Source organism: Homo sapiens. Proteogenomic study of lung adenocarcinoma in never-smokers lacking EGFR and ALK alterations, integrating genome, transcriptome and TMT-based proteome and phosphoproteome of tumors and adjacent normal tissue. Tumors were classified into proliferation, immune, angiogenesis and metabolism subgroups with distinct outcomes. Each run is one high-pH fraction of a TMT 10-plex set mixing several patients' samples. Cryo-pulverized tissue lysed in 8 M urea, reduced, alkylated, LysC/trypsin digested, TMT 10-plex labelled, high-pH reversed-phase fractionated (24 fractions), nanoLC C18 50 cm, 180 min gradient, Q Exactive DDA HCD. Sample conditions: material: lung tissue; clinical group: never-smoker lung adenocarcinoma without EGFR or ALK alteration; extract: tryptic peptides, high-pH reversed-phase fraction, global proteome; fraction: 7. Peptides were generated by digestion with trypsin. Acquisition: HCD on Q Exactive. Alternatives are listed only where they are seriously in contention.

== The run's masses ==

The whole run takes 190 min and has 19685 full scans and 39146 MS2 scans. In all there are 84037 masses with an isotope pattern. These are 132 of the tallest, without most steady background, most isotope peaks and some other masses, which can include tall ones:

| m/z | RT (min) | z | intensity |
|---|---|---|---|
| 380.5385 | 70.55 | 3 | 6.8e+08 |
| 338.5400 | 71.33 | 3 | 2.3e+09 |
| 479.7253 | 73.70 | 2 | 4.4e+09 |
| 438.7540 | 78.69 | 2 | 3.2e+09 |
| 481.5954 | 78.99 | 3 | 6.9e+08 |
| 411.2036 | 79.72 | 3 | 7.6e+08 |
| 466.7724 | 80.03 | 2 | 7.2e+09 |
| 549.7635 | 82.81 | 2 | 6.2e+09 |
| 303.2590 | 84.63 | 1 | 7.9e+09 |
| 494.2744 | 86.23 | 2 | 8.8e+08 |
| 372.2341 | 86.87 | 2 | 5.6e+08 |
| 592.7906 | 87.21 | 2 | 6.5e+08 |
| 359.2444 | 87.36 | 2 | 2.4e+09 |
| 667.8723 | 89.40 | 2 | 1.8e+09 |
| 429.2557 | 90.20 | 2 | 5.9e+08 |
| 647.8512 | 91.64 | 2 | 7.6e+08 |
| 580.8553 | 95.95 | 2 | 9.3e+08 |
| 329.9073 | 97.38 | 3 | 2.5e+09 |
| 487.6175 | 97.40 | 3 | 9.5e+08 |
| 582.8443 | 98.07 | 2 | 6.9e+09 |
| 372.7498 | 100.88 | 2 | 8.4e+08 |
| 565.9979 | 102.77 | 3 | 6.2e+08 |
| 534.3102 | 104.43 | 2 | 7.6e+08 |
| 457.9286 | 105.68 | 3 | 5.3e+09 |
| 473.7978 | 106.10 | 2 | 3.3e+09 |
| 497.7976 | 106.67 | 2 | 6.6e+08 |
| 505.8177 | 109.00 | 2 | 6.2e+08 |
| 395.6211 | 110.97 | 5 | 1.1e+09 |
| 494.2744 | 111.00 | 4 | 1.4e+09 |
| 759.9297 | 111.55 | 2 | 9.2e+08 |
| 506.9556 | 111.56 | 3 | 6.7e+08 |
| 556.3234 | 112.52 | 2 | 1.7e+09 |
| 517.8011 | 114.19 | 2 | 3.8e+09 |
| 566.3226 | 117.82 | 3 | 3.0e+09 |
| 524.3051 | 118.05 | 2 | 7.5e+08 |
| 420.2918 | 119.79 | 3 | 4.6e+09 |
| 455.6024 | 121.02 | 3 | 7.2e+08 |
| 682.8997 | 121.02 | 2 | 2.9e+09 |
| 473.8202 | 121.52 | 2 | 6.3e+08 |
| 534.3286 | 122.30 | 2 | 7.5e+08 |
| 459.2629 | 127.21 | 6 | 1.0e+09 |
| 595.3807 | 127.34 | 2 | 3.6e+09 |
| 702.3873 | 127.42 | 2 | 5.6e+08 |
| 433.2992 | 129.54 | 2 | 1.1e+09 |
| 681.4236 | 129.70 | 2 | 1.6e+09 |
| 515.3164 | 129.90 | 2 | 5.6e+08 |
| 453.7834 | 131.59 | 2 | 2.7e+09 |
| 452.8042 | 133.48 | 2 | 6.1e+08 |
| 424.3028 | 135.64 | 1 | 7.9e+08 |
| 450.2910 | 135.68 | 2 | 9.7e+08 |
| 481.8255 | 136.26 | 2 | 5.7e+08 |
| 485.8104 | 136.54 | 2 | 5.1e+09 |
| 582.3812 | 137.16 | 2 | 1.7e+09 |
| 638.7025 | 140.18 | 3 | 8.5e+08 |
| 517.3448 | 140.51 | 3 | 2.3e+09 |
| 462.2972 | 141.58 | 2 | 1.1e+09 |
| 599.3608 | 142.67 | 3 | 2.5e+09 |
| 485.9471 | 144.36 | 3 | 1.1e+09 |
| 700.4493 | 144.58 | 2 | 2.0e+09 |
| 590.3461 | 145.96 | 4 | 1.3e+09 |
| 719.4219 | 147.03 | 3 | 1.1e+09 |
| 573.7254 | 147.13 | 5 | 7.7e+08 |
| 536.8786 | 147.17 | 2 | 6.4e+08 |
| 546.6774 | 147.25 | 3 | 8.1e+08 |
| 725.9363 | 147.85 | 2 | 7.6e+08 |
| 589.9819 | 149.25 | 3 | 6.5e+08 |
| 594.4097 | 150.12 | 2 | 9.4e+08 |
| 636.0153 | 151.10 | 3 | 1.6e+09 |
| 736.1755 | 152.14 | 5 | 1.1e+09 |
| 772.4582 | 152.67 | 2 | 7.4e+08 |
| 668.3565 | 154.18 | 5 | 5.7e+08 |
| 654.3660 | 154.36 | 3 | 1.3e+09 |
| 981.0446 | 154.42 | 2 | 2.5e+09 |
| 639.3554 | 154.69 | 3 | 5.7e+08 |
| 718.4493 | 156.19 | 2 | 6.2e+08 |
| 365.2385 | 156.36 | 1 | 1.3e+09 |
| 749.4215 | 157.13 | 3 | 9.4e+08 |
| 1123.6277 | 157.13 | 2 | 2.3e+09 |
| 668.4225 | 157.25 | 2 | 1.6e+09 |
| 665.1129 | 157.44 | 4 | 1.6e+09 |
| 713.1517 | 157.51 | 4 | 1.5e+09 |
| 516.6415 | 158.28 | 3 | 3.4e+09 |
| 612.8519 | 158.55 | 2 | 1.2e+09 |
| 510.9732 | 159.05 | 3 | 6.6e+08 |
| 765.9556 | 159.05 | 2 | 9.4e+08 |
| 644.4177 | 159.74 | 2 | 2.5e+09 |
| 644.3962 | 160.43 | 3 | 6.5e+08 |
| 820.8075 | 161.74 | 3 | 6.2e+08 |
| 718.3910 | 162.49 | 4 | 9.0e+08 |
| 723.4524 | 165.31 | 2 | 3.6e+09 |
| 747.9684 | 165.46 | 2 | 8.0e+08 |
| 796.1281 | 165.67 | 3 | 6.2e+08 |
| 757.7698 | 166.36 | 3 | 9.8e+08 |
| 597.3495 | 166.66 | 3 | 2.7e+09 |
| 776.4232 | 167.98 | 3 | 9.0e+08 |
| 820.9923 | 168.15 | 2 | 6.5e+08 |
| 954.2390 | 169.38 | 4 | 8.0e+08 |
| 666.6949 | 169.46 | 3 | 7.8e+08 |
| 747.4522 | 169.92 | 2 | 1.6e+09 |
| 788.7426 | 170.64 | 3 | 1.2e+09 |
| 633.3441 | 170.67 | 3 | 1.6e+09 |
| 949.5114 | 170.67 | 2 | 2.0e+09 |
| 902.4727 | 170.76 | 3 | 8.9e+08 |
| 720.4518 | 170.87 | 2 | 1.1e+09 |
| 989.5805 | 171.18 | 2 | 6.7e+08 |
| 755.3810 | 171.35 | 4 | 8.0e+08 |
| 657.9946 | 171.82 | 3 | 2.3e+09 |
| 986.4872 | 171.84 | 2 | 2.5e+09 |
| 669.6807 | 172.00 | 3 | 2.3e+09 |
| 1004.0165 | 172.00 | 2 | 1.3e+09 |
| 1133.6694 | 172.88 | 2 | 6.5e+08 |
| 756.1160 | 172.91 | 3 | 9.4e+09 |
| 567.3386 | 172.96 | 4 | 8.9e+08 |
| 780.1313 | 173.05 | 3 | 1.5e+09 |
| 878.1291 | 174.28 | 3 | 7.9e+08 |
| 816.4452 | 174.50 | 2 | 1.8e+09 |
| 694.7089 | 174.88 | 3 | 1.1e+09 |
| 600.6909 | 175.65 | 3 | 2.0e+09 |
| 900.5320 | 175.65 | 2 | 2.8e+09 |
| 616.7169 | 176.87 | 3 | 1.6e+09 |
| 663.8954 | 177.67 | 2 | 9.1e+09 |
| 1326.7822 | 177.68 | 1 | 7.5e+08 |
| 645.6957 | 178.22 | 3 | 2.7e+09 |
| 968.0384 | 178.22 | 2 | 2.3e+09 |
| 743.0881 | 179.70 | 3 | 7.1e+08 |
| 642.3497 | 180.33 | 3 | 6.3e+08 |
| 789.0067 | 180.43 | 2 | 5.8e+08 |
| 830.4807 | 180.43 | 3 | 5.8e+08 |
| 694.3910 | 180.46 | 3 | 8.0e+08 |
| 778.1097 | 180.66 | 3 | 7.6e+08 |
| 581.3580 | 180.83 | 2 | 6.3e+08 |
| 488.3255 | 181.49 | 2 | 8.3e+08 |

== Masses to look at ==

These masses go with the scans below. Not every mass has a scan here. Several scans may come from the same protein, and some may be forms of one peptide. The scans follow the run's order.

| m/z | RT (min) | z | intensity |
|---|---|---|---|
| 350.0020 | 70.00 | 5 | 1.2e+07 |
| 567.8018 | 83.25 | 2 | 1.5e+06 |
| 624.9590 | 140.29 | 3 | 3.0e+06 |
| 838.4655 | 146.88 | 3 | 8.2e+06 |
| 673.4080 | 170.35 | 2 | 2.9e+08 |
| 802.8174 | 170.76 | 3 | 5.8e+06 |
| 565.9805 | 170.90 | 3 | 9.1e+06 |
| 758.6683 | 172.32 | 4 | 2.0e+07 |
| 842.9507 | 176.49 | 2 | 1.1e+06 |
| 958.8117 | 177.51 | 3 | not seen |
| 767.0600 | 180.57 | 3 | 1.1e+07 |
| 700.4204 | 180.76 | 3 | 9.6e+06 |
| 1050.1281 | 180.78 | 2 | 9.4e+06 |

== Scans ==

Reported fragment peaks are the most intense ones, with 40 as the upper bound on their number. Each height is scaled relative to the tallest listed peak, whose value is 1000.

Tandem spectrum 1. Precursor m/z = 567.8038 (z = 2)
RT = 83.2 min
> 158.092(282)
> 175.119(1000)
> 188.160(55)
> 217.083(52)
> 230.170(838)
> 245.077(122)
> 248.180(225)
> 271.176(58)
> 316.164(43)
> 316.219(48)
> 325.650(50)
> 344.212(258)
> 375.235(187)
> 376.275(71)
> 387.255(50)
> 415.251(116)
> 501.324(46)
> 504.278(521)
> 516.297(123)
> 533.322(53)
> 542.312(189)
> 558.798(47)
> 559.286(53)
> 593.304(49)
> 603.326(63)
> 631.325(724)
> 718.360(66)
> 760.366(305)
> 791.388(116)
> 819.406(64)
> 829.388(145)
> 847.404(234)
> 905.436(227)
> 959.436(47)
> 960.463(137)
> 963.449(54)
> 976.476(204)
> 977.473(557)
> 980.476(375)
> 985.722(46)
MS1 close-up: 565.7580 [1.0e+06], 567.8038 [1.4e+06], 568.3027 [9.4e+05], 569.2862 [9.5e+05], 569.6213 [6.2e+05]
Explained peaks: y_1-NH3 at 158.092; y_1 at 175.119; internal-TD at 217.083; tag ion at 230.170; internal-DE at 245.077; y_2-NH3 at 271.176; a_1 at 316.219; b_1 at 344.212; y_3 at 375.235; a_2 at 387.255; b_2 at 415.251; y_4 at 504.278; b_3 at 516.297; prec-H2O(2+) at 558.798; prec-NH3(2+) at 559.286; a_4 at 603.326; b_4 at 631.325; b_5 at 760.366; y_7 at 791.388; a_6 at 819.406; b_6-H2O at 829.388; b_6 at 847.404
Shortlist:
1. [TMT6plex]-NATDESLR	high

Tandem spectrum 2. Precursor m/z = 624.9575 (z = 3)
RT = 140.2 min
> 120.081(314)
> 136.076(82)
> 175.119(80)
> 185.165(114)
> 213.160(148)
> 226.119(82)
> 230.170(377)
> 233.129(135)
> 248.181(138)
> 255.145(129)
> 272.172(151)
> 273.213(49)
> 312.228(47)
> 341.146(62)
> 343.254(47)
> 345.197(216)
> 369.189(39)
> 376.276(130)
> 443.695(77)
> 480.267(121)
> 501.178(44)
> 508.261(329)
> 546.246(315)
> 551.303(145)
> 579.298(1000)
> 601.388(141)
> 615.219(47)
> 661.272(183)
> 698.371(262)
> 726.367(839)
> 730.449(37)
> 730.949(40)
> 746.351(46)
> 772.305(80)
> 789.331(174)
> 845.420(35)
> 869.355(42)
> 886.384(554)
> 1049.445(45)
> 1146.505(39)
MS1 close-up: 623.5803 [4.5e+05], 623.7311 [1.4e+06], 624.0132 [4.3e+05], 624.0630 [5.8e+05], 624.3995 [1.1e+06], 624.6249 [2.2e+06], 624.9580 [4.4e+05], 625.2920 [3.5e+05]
Explained peaks: imm(F) at 120.081; imm(Y) at 136.076; y_1 at 175.119; internal-PQ at 226.119; tag ion at 230.170; y_2-NH3 at 255.145; y_2 at 272.172; internal-PQD at 341.146; b_1 at 345.197; y_3-NH3 at 369.189; y_7(2+) at 443.695; a_2 at 480.267; internal-PQDC[Carbamidomethyl] at 501.178; b_2 at 508.261; y_4 at 546.246; a_3 at 551.303; b_3 at 579.298; internal-PQDC[Carbamidomethyl]N at 615.219; y_5 at 661.272; a_4 at 698.371; b_4 at 726.367; y_6-NH3 at 772.305; y_6 at 789.331; y_7-NH3 at 869.355; y_7 at 886.384; y_8 at 1049.445; y_9 at 1146.505
Shortlist:
1. [TMT6plex]-DYAFPYPQDC[Carbamidomethyl]NPR at M+1	high

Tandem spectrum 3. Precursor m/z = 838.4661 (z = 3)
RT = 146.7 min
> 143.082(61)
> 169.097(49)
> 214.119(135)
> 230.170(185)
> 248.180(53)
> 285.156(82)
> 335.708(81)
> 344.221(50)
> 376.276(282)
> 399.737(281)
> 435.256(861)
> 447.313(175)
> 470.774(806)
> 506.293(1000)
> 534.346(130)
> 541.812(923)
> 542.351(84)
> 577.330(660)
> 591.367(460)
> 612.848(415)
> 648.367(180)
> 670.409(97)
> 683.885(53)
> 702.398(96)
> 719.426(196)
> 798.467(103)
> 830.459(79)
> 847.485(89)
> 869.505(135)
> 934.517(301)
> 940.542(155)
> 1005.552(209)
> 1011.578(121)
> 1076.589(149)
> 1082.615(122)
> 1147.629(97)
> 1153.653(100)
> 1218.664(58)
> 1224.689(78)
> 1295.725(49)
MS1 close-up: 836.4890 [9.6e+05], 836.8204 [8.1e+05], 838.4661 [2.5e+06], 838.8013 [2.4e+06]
Explained peaks: internal-AAA at 214.119; tag ion at 230.170; internal-AAAA at 285.156; y_1 at 376.276; y_2 at 447.313; y_3 at 534.346; b_3 at 542.351; y_4 at 591.367; b_4 at 670.409; y_5-NH3 at 702.398; y_5 at 719.426; b_5 at 798.467; y_6-NH3 at 830.459; y_6 at 847.485; b_6 at 869.505; y_7 at 934.517; b_7 at 940.542; y_8 at 1005.552; b_8 at 1011.578; y_9 at 1076.589; b_9 at 1082.615; y_10 at 1147.629; b_10 at 1153.653; y_11 at 1218.664; b_11 at 1224.689; b_12 at 1295.725
Shortlist:
1. [TMT6plex]-LAQQQAAAAAAAAAAASQQGSAK[TMT6plex]	high

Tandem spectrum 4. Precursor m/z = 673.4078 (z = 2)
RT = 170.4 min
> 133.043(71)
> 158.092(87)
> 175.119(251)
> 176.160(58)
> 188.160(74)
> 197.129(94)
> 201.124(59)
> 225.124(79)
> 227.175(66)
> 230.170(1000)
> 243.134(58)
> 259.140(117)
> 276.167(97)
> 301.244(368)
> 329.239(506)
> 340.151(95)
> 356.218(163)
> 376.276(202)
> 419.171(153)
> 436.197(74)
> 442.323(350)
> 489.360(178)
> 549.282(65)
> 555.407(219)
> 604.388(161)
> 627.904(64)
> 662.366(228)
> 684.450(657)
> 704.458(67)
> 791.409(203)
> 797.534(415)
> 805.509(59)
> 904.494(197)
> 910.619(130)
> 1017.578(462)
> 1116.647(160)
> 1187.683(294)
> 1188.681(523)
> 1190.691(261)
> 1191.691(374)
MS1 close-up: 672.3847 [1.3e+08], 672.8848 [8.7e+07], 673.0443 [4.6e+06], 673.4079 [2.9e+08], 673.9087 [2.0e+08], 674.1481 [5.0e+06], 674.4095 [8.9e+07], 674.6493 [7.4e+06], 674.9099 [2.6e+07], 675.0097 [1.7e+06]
Explained peaks: imm(C(cam)) at 133.043; y_1-NH3 at 158.092; y_1 at 175.119; internal-IE-H2O at 225.124; internal-LI at 227.175; tag ion at 230.170; internal-IE at 243.134; y_2-NH3 at 259.140; y_2 at 276.167; a_1 at 301.244; b_1 at 329.239; internal-LIE at 356.218; y_3-NH3 at 419.171; y_3 at 436.197; b_2 at 442.323; y_4 at 549.282; b_3 at 555.407; y_5 at 662.366; b_4 at 684.450; y_6 at 791.409; b_5 at 797.534; y_7 at 904.494; b_6 at 910.619; y_8 at 1017.578
Shortlist:
1. [TMT6plex]-VLIEILC[Carbamidomethyl]TR	high

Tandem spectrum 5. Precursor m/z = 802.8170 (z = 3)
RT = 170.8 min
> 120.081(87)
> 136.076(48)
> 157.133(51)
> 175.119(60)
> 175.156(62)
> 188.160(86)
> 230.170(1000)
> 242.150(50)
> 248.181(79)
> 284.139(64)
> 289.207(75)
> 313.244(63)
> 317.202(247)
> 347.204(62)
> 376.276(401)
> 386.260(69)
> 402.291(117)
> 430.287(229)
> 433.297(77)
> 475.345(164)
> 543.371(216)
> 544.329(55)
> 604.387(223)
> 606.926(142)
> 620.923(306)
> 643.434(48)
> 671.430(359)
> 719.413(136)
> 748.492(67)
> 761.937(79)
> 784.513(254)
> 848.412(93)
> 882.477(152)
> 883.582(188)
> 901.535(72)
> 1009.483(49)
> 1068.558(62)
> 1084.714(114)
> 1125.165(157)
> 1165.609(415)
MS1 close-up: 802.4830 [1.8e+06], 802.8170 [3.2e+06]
Explained peaks: imm(Y) at 136.076; tag ion at 230.170; internal-LQ at 242.150; internal-PW at 284.139; a_1 at 289.207; b_1 at 317.202; y_1 at 376.276; a_2 at 402.291; b_2 at 430.287; y_2 at 475.345; b_3 at 543.371; y_3 at 604.387; b_7(2+) at 620.923; a_4 at 643.434; b_4 at 671.430; y_4 at 719.413; y_8(2+) at 761.937; b_5 at 784.513; y_5 at 882.477; b_6 at 883.582; b_11(2+) at 901.535; y_6 at 1068.558; y_7 at 1165.609
Shortlist:
1. [TMT6plex]-SILQLVK[TMT6plex]PWYDEVK[TMT6plex] at M+1	high

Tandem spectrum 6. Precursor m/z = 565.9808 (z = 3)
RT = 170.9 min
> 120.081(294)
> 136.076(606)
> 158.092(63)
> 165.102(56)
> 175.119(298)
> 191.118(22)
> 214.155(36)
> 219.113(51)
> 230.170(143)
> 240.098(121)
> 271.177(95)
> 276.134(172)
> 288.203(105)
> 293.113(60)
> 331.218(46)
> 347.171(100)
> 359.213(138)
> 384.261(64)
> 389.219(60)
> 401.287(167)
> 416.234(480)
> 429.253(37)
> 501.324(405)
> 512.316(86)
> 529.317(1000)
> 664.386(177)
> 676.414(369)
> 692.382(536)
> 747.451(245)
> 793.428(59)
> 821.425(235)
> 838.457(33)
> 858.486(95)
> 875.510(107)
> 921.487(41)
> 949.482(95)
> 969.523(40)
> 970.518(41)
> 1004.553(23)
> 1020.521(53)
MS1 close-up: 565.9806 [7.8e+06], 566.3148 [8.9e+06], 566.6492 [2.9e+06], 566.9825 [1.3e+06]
Explained peaks: imm(F) at 120.081; imm(Y) at 136.076; y_1-NH3 at 158.092; y_1 at 175.119; internal-AF-CO at 191.118; internal-AF at 219.113; tag ion at 230.170; y_2-NH3 at 271.177; internal-FQ at 276.134; y_2 at 288.203; internal-YE at 293.113; a_1 at 331.218; internal-QAF at 347.171; b_1 at 359.213; y_3-NH3 at 384.261; internal-FQL at 389.219; y_3 at 401.287; b_2 at 416.234; a_3 at 501.324; y_4-NH3 at 512.316; b_3 at 529.317; a_4 at 664.386; y_5 at 676.414; b_4 at 692.382; y_6 at 747.451; a_5 at 793.428; b_5 at 821.425; y_7-NH3 at 858.486; y_7 at 875.510; a_6 at 921.487; b_6 at 949.482; y_8 at 1004.553; b_7 at 1020.521
Shortlist:
1. [TMT6plex]-EGLYEQAFQLLR	high

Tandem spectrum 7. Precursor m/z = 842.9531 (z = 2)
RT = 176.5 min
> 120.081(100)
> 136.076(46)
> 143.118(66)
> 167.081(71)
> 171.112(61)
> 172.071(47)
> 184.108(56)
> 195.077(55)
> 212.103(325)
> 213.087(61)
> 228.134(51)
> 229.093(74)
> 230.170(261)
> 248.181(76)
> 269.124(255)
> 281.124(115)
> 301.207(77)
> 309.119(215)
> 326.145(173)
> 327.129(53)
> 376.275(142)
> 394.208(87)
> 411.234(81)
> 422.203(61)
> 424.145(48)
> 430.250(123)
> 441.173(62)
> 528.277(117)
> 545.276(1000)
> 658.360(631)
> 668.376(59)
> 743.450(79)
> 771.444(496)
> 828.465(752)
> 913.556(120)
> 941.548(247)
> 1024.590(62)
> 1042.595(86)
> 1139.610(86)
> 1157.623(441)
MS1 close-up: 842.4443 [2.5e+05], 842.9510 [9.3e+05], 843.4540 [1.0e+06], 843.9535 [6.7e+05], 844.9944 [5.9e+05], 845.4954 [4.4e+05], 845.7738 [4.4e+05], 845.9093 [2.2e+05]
Explained peaks: internal-LG-CO at 143.118; internal-LG at 171.112; internal-NG at 172.071; internal-PN-CO at 184.108; internal-PN at 212.103; internal-DP at 213.087; internal-GGL at 228.134; internal-NGG at 229.093; tag ion at 230.170; internal-PNG at 269.124; b_1 at 301.207; internal-PNGG at 326.145; internal-DPN at 327.129; b_2 at 430.250; y_6 at 528.277; b_3 at 545.276; b_4 at 658.360; a_5 at 743.450; b_5 at 771.444; b_6 at 828.465; a_7 at 913.556; b_7 at 941.548; b_8-H2O at 1024.590; b_8 at 1042.595; b_9-H2O at 1139.610; b_9 at 1157.623
Shortlist:
1. [TMT6plex]-AEDLLGLTDPNGGLA	high

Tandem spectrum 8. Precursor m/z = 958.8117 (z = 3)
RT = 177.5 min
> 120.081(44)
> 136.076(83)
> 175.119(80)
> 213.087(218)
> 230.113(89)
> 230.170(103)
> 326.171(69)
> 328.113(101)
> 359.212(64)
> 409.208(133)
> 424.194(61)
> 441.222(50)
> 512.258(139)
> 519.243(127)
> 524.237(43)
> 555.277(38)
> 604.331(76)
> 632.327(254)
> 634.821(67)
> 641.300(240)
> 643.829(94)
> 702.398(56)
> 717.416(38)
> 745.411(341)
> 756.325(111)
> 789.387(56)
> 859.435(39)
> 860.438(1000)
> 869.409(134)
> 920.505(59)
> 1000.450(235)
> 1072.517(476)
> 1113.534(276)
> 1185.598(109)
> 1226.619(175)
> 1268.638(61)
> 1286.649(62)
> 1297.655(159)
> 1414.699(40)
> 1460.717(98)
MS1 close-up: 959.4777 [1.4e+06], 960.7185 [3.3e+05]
Explained peaks: imm(Y) at 136.076; y_1 at 175.119; internal-DP at 213.087; internal-TQ at 230.113; tag ion at 230.170; internal-IDP at 326.171; internal-DPD at 328.113; b_1 at 359.212; y_3-NH3 at 424.194; y_3 at 441.222; y_4 at 512.258; b_2 at 519.243; internal-PDLTQ at 555.277; a_3 at 604.331; b_3 at 632.327; y_5 at 641.300; a_4 at 717.416; b_4 at 745.411; y_6 at 756.325; b_5 at 860.438; y_7 at 869.409; y_8 at 1000.450; b_7 at 1072.517; y_9 at 1113.534; b_8 at 1185.598; y_10 at 1226.619; b_9-H2O at 1268.638; b_9 at 1286.649; y_11 at 1297.655; b_10 at 1414.699; y_12 at 1460.717
Shortlist:
1. [TMT6plex]-EC[Carbamidomethyl]LIDPDLTQYAIIMLDEAHER	high

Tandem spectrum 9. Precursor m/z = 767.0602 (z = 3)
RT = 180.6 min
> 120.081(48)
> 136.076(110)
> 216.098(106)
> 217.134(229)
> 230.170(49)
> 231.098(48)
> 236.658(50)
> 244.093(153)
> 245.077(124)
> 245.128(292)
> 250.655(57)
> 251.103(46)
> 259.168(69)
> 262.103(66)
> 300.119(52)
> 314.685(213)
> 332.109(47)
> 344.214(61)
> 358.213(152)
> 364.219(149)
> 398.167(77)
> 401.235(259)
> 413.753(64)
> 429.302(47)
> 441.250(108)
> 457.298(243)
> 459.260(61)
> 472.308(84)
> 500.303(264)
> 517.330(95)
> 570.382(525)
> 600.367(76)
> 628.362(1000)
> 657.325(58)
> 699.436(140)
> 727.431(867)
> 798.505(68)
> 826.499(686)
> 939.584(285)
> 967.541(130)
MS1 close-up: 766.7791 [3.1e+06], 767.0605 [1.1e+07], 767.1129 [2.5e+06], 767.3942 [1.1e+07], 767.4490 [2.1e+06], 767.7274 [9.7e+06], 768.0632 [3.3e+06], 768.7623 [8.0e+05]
Explained peaks: none
Shortlist: none found

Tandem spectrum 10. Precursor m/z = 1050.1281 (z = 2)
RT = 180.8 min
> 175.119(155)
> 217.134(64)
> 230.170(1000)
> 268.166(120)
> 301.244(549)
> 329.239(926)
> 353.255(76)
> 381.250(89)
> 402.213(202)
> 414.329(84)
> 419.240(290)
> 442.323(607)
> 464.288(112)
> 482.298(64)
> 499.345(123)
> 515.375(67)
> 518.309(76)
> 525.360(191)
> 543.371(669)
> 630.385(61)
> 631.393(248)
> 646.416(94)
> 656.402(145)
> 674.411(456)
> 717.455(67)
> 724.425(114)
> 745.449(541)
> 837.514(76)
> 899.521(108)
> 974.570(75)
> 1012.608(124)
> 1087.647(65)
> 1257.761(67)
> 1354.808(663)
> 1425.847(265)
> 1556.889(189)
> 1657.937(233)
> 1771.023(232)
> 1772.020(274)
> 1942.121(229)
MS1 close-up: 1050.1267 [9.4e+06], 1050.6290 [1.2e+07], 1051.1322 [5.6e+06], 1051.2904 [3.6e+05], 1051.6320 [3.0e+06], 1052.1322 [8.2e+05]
Explained peaks: y_1 at 175.119; tag ion at 230.170; internal-PGL at 268.166; a_1 at 301.244; b_1 at 329.239; internal-PGLI at 381.250; y_3-NH3 at 402.213; a_2 at 414.329; y_3 at 419.240; b_2 at 442.323; internal-PGLIT at 482.298; a_3 at 515.375; y_4 at 518.309; b_3-H2O at 525.360; b_3 at 543.371; y_5 at 631.393; a_4 at 646.416; b_4-H2O at 656.402; b_4 at 674.411; a_5 at 717.455; b_5 at 745.449; b_7 at 899.521; y_8 at 974.570; b_8 at 1012.608; y_9 at 1087.647; y_11 at 1257.761; y_12 at 1354.808; y_13 at 1425.847; y_14 at 1556.889; y_15 at 1657.937; y_16 at 1771.023; y_16 isotope at 1772.020
Shortlist:
1. [TMT6plex]-VLTMAPGLITLEIVPFR	high

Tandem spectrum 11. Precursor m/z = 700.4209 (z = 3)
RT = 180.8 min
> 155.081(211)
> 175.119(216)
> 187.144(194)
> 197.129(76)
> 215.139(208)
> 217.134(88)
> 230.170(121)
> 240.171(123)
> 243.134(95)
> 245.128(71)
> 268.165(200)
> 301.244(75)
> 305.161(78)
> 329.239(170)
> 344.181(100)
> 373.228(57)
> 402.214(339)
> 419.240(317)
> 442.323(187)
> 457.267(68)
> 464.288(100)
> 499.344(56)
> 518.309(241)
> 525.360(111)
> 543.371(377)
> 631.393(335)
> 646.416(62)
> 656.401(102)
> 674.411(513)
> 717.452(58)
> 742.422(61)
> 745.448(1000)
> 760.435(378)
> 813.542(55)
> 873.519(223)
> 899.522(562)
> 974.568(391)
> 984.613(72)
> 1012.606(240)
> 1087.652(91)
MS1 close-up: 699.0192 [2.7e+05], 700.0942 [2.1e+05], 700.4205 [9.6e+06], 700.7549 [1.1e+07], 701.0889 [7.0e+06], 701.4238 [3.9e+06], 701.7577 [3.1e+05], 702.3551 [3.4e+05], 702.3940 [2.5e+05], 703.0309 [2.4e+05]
Same neutral mass as scan 10, at another charge and at about the same time. Recurring here: scan 10's b_7, b_8, y_1, y_3, y_4, y_5, y_8 and y_9.
Explained peaks: internal-PG at 155.081; y_1 at 175.119; internal-LT-CO at 187.144; internal-VP at 197.129; internal-LT at 215.139; internal-PF-CO at 217.134; tag ion at 230.170; internal-LE at 243.134; internal-PF at 245.128; internal-PGL at 268.165; a_1 at 301.244; y_2-NH3 at 305.161; b_1 at 329.239; internal-TLE at 344.181; y_3-NH3 at 402.214; y_3 at 419.240; b_2 at 442.323; internal-ITLE at 457.267; y_4 at 518.309; b_3-H2O at 525.360; b_3 at 543.371; y_5 at 631.393; a_4 at 646.416; b_4-H2O at 656.401; b_4 at 674.411; a_5 at 717.452; y_6-H2O at 742.422; b_5 at 745.448; y_6 at 760.435; y_7 at 873.519; b_7 at 899.522; y_8 at 974.568; a_8 at 984.613; b_8 at 1012.606; y_9 at 1087.652
Shortlist:
1. [TMT6plex]-VLTMAPGLITLEIVPFR	high

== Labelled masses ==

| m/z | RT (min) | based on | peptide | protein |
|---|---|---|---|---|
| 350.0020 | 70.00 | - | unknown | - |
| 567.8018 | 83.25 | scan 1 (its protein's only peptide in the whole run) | [TMT6plex]-NATDESLR | GPAM (rests on one peptide) |
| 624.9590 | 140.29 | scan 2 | [TMT6plex]-DYAFPYPQDC[Carbamidomethyl]NPR at M+1 | PI15 |
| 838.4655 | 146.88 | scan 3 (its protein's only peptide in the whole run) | [TMT6plex]-LAQQQAAAAAAAAAAASQQGSAK[TMT6plex] | TBL1XR1 (rests on one peptide) |
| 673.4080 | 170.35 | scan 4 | [TMT6plex]-VLIEILC[Carbamidomethyl]TR | ANXA7 |
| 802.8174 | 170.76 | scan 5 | [TMT6plex]-SILQLVK[TMT6plex]PWYDEVK[TMT6plex] at M+1 | PI15 |
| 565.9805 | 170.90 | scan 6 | [TMT6plex]-EGLYEQAFQLLR | TRADD |
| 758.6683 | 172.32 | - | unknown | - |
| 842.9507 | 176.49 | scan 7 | [TMT6plex]-AEDLLGLTDPNGGLA | TRADD |
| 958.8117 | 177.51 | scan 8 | [TMT6plex]-EC[Carbamidomethyl]LIDPDLTQYAIIMLDEAHER | DHX8 |
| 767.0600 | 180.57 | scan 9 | unknown | - |
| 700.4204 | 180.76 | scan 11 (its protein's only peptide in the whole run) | [TMT6plex]-VLTMAPGLITLEIVPFR | PAPSS1 (rests on one peptide) |
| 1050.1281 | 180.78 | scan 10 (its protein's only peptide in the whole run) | [TMT6plex]-VLTMAPGLITLEIVPFR | PAPSS1 (rests on one peptide) |

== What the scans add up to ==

- Scans 2 and 5: 2 peptides of Peptidase inhibitor 15 (PI15, O43692). These scans cover residues 134-160 of its 258 residues.
- Scans 6 and 7: 2 peptides of Tumor necrosis factor receptor type 1-associated DEATH domain protein (TRADD, Q15628). These scans cover residues 259-270 and 298-312 of its 312 residues.